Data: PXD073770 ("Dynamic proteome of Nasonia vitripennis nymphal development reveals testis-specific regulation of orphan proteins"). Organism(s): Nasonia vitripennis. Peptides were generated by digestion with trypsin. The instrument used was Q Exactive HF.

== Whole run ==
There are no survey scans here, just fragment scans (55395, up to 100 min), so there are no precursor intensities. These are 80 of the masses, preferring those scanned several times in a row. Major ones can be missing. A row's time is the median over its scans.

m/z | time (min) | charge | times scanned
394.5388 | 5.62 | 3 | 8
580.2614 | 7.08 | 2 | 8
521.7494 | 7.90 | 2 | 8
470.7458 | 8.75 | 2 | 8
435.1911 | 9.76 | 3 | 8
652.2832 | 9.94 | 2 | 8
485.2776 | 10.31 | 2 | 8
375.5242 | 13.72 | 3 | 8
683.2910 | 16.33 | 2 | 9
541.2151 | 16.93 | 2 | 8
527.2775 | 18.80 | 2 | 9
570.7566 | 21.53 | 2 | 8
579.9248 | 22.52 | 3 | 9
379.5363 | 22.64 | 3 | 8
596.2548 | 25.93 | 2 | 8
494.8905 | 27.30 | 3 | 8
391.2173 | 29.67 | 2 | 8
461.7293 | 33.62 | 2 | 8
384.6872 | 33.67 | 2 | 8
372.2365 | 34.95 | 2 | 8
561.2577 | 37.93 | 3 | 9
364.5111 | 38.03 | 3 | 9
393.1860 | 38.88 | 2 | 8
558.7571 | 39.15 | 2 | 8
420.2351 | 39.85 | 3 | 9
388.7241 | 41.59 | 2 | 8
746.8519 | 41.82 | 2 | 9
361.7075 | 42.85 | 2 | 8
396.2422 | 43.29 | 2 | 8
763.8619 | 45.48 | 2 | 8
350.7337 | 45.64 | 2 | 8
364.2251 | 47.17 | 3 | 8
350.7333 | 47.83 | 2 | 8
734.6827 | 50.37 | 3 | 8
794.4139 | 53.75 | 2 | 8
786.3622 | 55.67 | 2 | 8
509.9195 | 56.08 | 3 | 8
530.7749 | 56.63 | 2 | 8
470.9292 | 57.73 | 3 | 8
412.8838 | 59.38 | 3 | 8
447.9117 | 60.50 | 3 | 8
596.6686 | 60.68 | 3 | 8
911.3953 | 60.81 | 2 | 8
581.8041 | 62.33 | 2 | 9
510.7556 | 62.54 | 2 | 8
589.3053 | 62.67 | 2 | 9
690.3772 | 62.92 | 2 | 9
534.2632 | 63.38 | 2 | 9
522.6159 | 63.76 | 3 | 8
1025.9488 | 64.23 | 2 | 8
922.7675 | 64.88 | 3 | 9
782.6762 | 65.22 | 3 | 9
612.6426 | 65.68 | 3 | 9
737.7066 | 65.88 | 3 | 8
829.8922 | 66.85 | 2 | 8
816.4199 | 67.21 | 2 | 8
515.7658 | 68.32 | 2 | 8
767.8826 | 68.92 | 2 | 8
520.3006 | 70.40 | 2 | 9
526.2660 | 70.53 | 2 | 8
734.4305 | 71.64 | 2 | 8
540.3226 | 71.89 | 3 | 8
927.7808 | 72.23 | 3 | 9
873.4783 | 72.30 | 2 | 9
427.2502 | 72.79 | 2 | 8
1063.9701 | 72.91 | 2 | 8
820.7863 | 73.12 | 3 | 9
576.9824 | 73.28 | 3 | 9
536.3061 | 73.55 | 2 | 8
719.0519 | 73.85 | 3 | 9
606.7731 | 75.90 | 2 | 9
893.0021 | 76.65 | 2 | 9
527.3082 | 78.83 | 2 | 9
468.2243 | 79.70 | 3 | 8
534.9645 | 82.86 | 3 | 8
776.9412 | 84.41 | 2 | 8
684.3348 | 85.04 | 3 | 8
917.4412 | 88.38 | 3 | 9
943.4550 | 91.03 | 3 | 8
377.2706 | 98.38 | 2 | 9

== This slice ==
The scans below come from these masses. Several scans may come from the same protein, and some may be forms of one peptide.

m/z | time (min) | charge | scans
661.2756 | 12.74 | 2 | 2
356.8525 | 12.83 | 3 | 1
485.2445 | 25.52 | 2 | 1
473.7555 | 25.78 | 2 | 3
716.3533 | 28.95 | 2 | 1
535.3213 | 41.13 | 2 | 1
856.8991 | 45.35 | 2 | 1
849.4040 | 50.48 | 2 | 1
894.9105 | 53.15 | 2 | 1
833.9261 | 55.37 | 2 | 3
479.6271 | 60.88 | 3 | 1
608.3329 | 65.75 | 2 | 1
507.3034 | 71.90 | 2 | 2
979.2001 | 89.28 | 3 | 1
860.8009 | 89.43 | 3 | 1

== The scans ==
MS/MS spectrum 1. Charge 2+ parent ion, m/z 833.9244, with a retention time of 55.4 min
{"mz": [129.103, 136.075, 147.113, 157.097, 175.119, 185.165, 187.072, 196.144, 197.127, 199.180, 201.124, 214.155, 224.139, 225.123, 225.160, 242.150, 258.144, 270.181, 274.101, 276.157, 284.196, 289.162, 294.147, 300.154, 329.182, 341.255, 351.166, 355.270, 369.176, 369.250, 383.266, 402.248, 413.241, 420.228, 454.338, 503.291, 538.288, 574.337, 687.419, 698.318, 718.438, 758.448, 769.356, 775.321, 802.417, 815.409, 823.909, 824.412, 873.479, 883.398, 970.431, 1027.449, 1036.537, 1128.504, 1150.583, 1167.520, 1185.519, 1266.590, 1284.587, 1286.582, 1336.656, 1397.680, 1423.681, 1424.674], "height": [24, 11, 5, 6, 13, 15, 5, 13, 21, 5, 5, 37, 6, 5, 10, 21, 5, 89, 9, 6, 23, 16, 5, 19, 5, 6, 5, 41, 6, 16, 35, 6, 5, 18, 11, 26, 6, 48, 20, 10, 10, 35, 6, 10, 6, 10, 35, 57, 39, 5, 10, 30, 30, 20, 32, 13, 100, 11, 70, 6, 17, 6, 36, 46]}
Match: VGLIVGTGSNAC(+57.02)YVEK
Posterior probability: 99%
Could also be: none found
Source protein: Phosphotransferase (A0A7M7GI16)
Assignments:
129.103: a2
136.075: Imm-Y
147.113: y1
157.097: b2
258.144: y2-H2O
270.181: b3
276.157: y2
284.196: int GLI
355.270: a4
383.266: b4
538.288: y4
698.318: y5
769.356: y6
883.398: y7
970.431: y8
1027.449: y9
1128.504: y10
1167.520: y11-H2O
1185.519: y11
1266.590: y12-H2O
1284.587: y12
1397.680: y13
Probable co-eluting peptide: QLSGENYDAIATINR (2+, m/z 832.92): y1 175.119, b2 242.150, y2 289.162, b3 329.182, y3 402.248, y4 503.291, y6 687.419, y7 758.448, y8 873.479, y9 1036.537, y10 1150.583, y12 1336.656, y13 1423.681

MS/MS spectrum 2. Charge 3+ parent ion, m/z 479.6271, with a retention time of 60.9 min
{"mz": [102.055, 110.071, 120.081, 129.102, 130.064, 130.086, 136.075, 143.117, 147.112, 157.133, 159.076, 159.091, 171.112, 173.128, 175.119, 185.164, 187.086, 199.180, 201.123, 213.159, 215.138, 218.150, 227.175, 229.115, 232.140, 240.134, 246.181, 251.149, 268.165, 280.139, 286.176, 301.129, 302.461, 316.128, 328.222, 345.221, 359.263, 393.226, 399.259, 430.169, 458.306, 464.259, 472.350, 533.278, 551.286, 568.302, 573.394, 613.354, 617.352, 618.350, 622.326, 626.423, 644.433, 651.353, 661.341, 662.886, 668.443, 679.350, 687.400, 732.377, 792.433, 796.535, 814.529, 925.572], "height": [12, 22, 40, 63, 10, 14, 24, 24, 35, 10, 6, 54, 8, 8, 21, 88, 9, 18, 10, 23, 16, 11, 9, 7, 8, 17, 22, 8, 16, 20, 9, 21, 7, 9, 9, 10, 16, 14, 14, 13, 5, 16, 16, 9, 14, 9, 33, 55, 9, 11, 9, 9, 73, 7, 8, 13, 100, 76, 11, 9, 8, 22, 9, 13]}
Match: AAHLASAGIATLLVK as its M+1 isotope
Posterior probability: 99%
Could also be: none found
Source protein: Phosphotransferase (A0A7M7GI16)
Assignments:
110.071: Imm-H
129.102: y1-H2O
130.086: y1-NH3
147.112: y1
246.181: y2
268.165: int IAT-H2O
280.139: b3
286.176: int IAT
328.222: int TLL
359.263: y3
393.226: b4
399.259: y8-NH3++
464.259: b5
472.350: y4
533.278: b6-H2O
551.286: b6
573.394: y5
622.326: b7
626.423: y6-H2O
644.433: y6
651.353: a8
661.341: b8-H2O
679.350: b8
792.433: b9
796.535: y8-H2O
814.529: y8

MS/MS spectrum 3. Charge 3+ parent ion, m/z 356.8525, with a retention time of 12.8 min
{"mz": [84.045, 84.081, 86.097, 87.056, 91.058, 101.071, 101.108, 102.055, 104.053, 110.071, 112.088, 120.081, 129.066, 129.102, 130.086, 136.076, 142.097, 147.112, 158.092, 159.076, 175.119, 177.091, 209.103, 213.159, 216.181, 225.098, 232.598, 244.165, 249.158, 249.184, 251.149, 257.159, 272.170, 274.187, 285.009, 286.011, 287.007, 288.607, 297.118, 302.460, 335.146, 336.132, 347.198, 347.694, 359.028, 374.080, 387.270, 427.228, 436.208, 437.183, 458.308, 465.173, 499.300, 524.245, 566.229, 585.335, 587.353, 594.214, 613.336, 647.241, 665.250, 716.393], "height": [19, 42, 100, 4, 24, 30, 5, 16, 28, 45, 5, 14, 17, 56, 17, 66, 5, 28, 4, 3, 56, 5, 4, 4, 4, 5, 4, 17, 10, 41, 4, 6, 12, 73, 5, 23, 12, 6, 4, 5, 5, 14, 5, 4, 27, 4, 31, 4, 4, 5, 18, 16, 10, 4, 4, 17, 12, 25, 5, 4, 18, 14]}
Match: QSHEEAIVR
Posterior probability: 99%
Could also be: none found
Source protein: Phosphotransferase (A0A7M7GI16)
Assignments:
84.045: Imm-E-H2O
86.097: Imm-L/I
101.071: a1
102.055: Imm-E
110.071: Imm-H
112.088: Imm-R-NH3
158.092: y1-NH3
175.119: y1
213.159: int IV
225.098: int SH
232.598: b4-H2O++
257.159: y2-NH3
274.187: y2
297.118: b5-H2O++
335.146: b3-H2O
336.132: b3-NH3
387.270: y3
427.228: y7++
458.308: y4
465.173: b4-NH3
587.353: y5
594.214: b5-NH3
665.250: b6-NH3
716.393: y6

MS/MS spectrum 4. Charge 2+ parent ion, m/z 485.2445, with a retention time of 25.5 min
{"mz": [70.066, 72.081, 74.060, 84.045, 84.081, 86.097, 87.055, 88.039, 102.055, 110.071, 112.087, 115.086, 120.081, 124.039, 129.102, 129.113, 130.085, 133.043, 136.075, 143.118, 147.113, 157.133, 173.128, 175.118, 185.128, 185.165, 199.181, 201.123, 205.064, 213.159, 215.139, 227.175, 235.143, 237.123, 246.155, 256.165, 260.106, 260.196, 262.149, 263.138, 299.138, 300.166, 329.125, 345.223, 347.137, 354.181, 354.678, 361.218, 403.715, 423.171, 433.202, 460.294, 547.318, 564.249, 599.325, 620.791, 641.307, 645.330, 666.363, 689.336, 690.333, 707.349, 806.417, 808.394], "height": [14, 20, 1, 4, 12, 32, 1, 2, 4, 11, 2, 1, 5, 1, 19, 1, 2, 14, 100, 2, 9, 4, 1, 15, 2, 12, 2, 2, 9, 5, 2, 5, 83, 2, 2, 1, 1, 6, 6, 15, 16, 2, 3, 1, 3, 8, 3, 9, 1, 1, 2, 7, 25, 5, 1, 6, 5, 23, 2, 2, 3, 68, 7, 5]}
Match: YVC(+57.02)SVVSR
Posterior probability: 99%
Could also be: none found
Source protein: Phosphotransferase (A0A7M7GI16)
Assignments:
72.081: Imm-V
112.087: Imm-R-NH3
129.113: Imm-R
133.043: Imm-C(cam)
136.075: Imm-Y
175.118: y1
235.143: a2
260.106: int VC(+57.02)
262.149: y2
263.138: b2
329.125: int VC(+57.02)S-H2O
347.137: int VC(+57.02)S
354.181: y6++
361.218: y3
403.715: y7++
423.171: b3
460.294: y4
547.318: y5
689.336: y6-H2O
690.333: b6-H2O
707.349: y6
806.417: y7

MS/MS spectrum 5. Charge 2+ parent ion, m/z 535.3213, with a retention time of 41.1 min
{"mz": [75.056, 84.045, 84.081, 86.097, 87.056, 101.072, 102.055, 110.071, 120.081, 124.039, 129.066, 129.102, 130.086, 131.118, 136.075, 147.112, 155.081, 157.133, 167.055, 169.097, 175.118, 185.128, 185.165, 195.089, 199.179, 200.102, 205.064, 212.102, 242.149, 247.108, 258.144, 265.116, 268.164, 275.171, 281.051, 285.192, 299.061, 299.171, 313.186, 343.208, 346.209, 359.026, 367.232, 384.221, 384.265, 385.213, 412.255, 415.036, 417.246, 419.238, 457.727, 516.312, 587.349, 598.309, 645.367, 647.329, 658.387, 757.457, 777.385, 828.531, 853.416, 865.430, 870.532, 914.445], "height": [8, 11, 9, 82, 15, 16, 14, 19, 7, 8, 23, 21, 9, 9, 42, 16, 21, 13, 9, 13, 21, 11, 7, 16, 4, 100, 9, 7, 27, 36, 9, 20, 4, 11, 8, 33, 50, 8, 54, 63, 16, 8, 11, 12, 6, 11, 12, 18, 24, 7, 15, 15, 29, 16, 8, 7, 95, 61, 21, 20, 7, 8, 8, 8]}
Match: GAALVAAVAAQK
Posterior probability: 99%
Could also be: none found
Source protein: Phosphotransferase (A0A7M7GI16)
Assignments:
84.045: Imm-Q-NH3
84.081: Imm-K-NH3
86.097: Imm-L/I
101.072: a2
129.066: b2
129.102: y1-H2O
130.086: y1-NH3
147.112: y1
157.133: int AL-CO
185.128: int AL
200.102: b3
242.149: int VAA
258.144: y2-NH3
275.171: y2
285.192: a4
313.186: b4
346.209: y3
412.255: b5
417.246: y4
516.312: y5
587.349: y6
658.387: y7
757.457: y8
870.532: y9

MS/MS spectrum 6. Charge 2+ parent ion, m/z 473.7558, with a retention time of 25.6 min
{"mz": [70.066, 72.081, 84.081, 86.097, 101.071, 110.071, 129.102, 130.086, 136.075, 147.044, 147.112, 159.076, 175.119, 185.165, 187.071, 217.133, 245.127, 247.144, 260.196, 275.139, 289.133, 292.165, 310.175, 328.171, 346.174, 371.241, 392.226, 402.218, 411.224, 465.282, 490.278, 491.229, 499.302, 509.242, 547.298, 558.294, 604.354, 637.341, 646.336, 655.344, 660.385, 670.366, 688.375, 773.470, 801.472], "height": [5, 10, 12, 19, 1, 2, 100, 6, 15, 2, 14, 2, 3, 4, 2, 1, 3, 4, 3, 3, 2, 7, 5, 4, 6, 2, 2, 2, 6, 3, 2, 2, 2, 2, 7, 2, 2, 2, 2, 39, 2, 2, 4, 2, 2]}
Match: YKHEELK
Posterior probability: 50%
Could also be: none found
Source protein: Adenosine deaminase (A0A7M7G3K0), if the peptide is right
Assignments:
84.081: Imm-K-NH3
86.097: Imm-L/I
110.071: Imm-H
129.102: y1-H2O
130.086: y1-NH3
136.075: Imm-Y
147.112: y1
260.196: y2
275.139: b2-NH3
292.165: b2
328.171: y5++
392.226: y6++
637.341: y5-H2O
655.344: y5

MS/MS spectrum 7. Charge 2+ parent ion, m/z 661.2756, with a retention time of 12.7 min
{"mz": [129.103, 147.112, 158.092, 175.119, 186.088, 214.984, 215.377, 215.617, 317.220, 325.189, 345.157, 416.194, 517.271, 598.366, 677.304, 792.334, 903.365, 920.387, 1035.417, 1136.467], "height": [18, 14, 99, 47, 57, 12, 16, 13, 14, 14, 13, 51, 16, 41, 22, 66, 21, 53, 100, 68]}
Match: NATDQDC(+57.02)ENVR
Posterior probability: 99%
Could also be: none found
Source protein: Phosphotransferase (A0A7M7GI16)
Assignments:
158.092: a2
175.119: y1
186.088: b2
517.271: y4
677.304: y5
792.334: y6
903.365: y7-NH3
920.387: y7
1035.417: y8
1136.467: y9

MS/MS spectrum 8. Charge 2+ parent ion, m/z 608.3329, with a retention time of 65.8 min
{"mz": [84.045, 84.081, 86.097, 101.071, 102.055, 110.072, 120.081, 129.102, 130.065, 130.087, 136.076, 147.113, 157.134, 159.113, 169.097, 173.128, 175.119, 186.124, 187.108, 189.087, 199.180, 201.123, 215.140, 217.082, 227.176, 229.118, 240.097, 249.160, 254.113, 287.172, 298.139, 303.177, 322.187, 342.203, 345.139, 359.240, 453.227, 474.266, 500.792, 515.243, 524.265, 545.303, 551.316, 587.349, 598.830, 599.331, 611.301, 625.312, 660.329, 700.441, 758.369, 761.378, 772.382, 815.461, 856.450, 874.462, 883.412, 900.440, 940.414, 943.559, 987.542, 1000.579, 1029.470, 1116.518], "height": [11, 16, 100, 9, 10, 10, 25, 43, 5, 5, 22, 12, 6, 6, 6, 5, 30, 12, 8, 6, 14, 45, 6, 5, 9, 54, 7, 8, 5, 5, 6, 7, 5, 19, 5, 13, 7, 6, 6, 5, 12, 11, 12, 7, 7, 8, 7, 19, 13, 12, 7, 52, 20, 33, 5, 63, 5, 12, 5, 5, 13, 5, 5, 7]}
Match: DLILTDEQLR
Posterior probability: 99%
Could also be: none found
Source protein: Phosphotransferase (A0A7M7GI16)
Assignments:
84.045: Imm-E-H2O
86.097: Imm-L/I
101.071: Imm-Q
102.055: Imm-E
175.119: y1
189.087: int TD-CO
199.180: int LI-CO
201.123: a2
215.140: int LT
217.082: int TD
227.176: int LI
229.118: b2
342.203: b3
545.303: y4
599.331: parent-H2O++
660.329: y5
761.378: y6
856.450: y7-H2O
874.462: y7
987.542: y8

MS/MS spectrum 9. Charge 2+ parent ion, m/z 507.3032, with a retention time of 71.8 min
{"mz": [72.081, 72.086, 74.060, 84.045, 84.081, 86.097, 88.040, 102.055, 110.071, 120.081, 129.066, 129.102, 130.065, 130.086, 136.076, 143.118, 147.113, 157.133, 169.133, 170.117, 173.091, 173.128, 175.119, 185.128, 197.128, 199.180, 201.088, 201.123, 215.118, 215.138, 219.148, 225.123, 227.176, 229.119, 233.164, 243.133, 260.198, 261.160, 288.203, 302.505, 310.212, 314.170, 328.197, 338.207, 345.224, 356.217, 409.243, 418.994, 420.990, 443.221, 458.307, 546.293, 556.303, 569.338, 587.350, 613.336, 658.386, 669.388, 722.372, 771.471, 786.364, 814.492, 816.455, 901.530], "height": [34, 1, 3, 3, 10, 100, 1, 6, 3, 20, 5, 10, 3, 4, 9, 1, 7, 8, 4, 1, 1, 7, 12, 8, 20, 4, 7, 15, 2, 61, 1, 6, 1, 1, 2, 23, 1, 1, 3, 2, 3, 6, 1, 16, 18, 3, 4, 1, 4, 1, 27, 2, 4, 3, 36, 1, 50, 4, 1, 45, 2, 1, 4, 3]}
Match: EILAELGIR
Posterior probability: 99%
Could also be: none found
Source protein: Phosphotransferase (A0A7M7GI16)
Assignments:
84.045: Imm-E-H2O
86.097: Imm-L/I
102.055: a1
157.133: int LA-CO
173.091: int AE-CO
175.119: y1
185.128: int LA
199.180: int IL-CO
201.088: int AE
215.138: a2
225.123: b2-H2O
227.176: int IL
243.133: b2
288.203: y2
314.170: int LAE
328.197: y3-NH3
338.207: b3-H2O
345.224: y3
356.217: b3
409.243: b4-H2O
458.307: y4
569.338: y5-H2O
587.350: y5
658.386: y6
771.471: y7

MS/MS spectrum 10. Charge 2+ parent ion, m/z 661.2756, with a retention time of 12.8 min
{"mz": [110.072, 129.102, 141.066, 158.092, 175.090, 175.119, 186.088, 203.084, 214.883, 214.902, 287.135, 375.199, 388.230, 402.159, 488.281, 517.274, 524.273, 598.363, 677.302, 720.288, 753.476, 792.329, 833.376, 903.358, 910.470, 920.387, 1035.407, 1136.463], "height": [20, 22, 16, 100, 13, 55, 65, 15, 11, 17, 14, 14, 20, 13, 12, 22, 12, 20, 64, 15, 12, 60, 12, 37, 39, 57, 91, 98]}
Same precursor as scan 7 and at about the same time. The peaks in common include that scan's b2, y1, y4, y5, y6, y7, y8 and y9.
Match: NATDQDC(+57.02)ENVR
Posterior probability: 99%
Could also be: none found
Source protein: Phosphotransferase (A0A7M7GI16)
Assignments:
158.092: a2
175.119: y1
186.088: b2
287.135: b3
388.230: y3
402.159: b4
517.274: y4
677.302: y5
792.329: y6
903.358: y7-NH3
920.387: y7
1035.407: y8
1136.463: y9

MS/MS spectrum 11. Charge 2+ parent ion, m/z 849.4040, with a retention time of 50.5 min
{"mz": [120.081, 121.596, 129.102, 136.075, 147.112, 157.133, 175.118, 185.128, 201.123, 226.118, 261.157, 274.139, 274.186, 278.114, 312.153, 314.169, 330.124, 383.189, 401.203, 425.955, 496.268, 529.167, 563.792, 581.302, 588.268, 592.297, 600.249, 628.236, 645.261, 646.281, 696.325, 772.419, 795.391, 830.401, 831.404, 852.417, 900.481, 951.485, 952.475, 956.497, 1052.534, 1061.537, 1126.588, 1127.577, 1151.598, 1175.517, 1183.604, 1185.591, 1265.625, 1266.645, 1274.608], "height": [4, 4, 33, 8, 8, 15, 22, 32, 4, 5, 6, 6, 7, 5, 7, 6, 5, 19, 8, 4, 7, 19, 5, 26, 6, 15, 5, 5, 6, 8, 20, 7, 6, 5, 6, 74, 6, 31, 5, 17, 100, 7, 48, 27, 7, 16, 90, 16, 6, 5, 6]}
Match: MGENNVTVGVDGSVYR as its M+1 isotope
Posterior probability: 99%
Could also be: none found
Source protein: Phosphotransferase (A0A7M7GI16)
Assignments:
136.075: Imm-Y
175.118: y1
201.123: int VT
529.167: b5-NH3
581.302: y5
628.236: b6-NH3
645.261: b6
696.325: y6
795.391: y7
852.417: y8
951.485: y9
1052.534: y10
1151.598: y11
1265.625: y12

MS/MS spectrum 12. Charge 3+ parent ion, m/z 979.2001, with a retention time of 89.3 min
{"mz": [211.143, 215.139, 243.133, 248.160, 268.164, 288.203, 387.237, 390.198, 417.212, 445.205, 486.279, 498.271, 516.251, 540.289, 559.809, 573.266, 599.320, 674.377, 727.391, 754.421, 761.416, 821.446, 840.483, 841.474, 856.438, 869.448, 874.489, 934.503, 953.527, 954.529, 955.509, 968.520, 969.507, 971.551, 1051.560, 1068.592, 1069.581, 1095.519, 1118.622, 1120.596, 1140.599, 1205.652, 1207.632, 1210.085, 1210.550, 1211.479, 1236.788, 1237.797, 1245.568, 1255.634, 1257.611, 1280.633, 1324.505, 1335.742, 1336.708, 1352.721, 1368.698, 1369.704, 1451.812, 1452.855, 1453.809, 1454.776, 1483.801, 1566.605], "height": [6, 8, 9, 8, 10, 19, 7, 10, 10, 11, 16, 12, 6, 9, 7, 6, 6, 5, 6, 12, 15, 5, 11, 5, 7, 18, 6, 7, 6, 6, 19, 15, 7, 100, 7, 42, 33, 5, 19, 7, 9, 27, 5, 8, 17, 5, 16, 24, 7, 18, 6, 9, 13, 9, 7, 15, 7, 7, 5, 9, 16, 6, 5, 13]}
Match: DLKLEQEVLPLGFTFSFPLSQQGLTK
Posterior probability: 99%
Could also be: none found
Source protein: Phosphotransferase (A0A7M7GI16)
Assignments:
211.143: int LP
215.139: int LT
243.133: int LE
248.160: y2
268.164: int PLG
486.279: y9++
559.809: y10++
674.377: y6
727.391: b6
761.416: y7
856.438: b7
874.489: y8
934.503: y17++
953.527: y9-H2O
954.529: y9-NH3
955.509: b8
971.551: y9
1051.560: b9-NH3
1068.592: b9
1118.622: y10
1205.652: y11
1335.742: b12
1352.721: y12

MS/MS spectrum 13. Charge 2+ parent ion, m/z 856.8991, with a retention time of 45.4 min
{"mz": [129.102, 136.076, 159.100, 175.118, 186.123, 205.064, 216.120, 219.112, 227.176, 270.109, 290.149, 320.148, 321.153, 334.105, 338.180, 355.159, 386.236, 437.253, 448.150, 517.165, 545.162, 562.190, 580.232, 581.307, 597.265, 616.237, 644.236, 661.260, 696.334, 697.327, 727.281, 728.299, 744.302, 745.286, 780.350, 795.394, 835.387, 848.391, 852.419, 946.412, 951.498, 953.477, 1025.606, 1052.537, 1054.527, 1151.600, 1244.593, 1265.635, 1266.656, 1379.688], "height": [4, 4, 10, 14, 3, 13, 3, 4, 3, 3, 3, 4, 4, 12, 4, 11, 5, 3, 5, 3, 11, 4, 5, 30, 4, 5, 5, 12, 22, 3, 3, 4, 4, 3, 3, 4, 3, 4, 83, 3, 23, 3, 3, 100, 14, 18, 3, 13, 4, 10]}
Match: M(+15.99)GENNVTVGVDGSVYR
Posterior probability: 99%
Could also be: none found
Source protein: Phosphotransferase (A0A7M7GI16)
Assignments:
136.076: Imm-Y
175.118: y1
205.064: b2
270.109: b3-CH4SO
321.153: y2-NH3
334.105: b3
338.180: y2
437.253: y3
448.150: b4
545.162: b5-NH3
562.190: b5
581.307: y5
597.265: b6-CH4SO
644.236: b6-NH3
661.260: b6
696.334: y6
744.302: b7-H2O
745.286: b7-NH3
795.394: y7
835.387: y8-NH3
848.391: parent-NH3++
852.419: y8
951.498: y9
1052.537: y10
1151.600: y11
1265.635: y12
1379.688: y13

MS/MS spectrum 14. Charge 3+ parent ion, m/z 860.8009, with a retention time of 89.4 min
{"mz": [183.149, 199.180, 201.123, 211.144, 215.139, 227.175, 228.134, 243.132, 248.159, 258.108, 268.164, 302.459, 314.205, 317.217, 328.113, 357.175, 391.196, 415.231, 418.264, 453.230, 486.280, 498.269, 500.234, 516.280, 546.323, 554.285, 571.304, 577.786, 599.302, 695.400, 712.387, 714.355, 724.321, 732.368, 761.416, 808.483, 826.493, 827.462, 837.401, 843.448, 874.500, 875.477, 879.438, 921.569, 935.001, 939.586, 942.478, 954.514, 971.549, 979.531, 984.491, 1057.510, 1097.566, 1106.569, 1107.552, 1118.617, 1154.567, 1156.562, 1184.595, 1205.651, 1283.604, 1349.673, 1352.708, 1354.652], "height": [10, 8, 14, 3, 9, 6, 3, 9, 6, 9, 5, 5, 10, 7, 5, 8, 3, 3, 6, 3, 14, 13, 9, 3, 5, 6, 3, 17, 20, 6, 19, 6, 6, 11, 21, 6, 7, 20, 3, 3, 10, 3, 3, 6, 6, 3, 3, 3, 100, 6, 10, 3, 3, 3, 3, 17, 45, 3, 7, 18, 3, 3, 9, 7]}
Match: LEQEVLPLGFTFSFPLSQQGLTK as its M+1 isotope
Posterior probability: 99%
Could also be: none found
Source protein: Phosphotransferase (A0A7M7GI16)
Assignments:
183.149: int LP-CO
201.123: y4-NH3++
211.144: int LP
215.139: a2
243.132: b2
248.159: y2
258.108: int EQ
268.164: int PLG
357.175: int QEV
415.231: int PLGF
418.264: y4
486.280: y9++
500.234: b4
516.280: int PLGFT
546.323: y5
571.304: a5
599.302: b5
712.387: b6
761.416: y7
874.500: y8
954.514: y9-NH3
971.549: y9
979.531: b9
1118.617: y10
1205.651: y11
1352.708: y12

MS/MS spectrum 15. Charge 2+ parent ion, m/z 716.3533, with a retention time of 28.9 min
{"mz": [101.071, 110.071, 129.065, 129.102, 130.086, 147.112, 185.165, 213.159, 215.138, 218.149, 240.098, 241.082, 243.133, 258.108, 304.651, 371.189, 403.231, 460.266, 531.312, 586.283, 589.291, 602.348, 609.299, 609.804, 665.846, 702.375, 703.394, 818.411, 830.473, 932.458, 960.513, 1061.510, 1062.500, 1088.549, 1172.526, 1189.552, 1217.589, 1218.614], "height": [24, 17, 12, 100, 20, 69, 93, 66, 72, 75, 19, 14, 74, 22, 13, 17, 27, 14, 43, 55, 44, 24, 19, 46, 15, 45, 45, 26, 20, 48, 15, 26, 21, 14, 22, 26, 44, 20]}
Match: IEQENDTAAEIAK
Posterior probability: 99%
Could also be: none found
Source protein: Uncharacterized protein (100679329, A0A7M7GCK3)
Assignments:
101.071: Imm-Q
129.102: y1-H2O
130.086: y1-NH3
147.112: y1
215.138: a2
218.149: y2
240.098: int EQ-H2O
243.133: b2
258.108: int EQ
371.189: b3
531.312: y5
586.283: y11-H2O++
602.348: y6
703.394: y7
818.411: y8
932.458: y9
1061.510: y10
1172.526: y11-NH3
1189.552: y11
Probable co-eluting peptide: VLEEEKLADNAAK (2+, m/z 715.38): b2 213.159, y4 403.231, y6 589.291, y7 702.375, y8 830.473, y10 1088.549, y11 1217.589

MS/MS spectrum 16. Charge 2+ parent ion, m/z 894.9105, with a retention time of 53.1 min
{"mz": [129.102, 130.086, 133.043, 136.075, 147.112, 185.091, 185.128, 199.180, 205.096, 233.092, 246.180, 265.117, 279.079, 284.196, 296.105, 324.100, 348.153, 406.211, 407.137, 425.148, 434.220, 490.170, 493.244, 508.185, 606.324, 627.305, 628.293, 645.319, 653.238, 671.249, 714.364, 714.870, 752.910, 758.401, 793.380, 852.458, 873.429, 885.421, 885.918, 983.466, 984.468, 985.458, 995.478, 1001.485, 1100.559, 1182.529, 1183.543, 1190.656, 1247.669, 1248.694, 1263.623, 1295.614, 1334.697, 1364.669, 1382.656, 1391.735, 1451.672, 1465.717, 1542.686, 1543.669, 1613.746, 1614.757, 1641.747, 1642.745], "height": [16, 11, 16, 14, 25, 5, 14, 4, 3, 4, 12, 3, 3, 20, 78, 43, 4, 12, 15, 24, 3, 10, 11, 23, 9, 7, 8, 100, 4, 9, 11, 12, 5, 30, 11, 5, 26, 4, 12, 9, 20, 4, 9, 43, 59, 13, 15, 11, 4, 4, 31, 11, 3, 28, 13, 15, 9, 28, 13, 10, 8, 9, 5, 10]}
Match: C(+57.02)YTTYVQDLPNGTEK
Posterior probability: 99%
Could also be: none found
Source protein: Phosphotransferase (A0A7M7GI16)
Assignments:
129.102: y1-H2O
130.086: y1-NH3
133.043: a1
136.075: Imm-Y
147.112: y1
265.117: int YT
296.105: a2
324.100: b2
407.137: b3-H2O
425.148: b3
434.220: y4
508.185: b4-H2O
627.305: y6-H2O
628.293: y6-NH3
645.319: y6
671.249: b5-H2O
758.401: y7
873.429: y8
983.466: y9-H2O
984.468: y9-NH3
1001.485: y9
1100.559: y10
1263.623: y11
1364.669: y12
1465.717: y13

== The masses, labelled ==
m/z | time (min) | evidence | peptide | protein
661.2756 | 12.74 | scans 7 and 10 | NATDQDC(+57.02)ENVR | Phosphotransferase (A0A7M7GI16)
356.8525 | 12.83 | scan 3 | QSHEEAIVR | Phosphotransferase (A0A7M7GI16)
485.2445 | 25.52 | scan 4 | YVC(+57.02)SVVSR | Phosphotransferase (A0A7M7GI16)
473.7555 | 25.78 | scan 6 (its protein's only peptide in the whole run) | YKHEELK (only a guess) | Adenosine deaminase (A0A7M7G3K0), if the peptide is right (rests on one peptide)
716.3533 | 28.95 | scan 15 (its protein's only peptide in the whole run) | IEQENDTAAEIAK | Uncharacterized protein (A0A7M7GCK3) (rests on one peptide)
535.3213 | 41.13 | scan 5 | GAALVAAVAAQK | Phosphotransferase (A0A7M7GI16)
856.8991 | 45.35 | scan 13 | M(+15.99)GENNVTVGVDGSVYR | Phosphotransferase (A0A7M7GI16)
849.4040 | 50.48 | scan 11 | MGENNVTVGVDGSVYR as its M+1 isotope | Phosphotransferase (A0A7M7GI16)
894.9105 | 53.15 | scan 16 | C(+57.02)YTTYVQDLPNGTEK | Phosphotransferase (A0A7M7GI16)
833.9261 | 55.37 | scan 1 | VGLIVGTGSNAC(+57.02)YVEK | Phosphotransferase (A0A7M7GI16)
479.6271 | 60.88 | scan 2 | AAHLASAGIATLLVK as its M+1 isotope | Phosphotransferase (A0A7M7GI16)
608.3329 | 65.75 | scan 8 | DLILTDEQLR | Phosphotransferase (A0A7M7GI16)
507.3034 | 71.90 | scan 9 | EILAELGIR | Phosphotransferase (A0A7M7GI16)
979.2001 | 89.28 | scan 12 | DLKLEQEVLPLGFTFSFPLSQQGLTK | Phosphotransferase (A0A7M7GI16)
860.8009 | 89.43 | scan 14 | LEQEVLPLGFTFSFPLSQQGLTK as its M+1 isotope | Phosphotransferase (A0A7M7GI16)

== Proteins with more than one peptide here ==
- Scans 1, 2, 3, 4, 5, 7, 8, 9, 10, 11, 12, 13, 14 and 16: 12 peptides of Phosphotransferase (A0A7M7GI16). These scans cover residues 23-32, 49-72, 132-157, 218-233, 352-379, 381-411 and 444-455 of its 456 residues.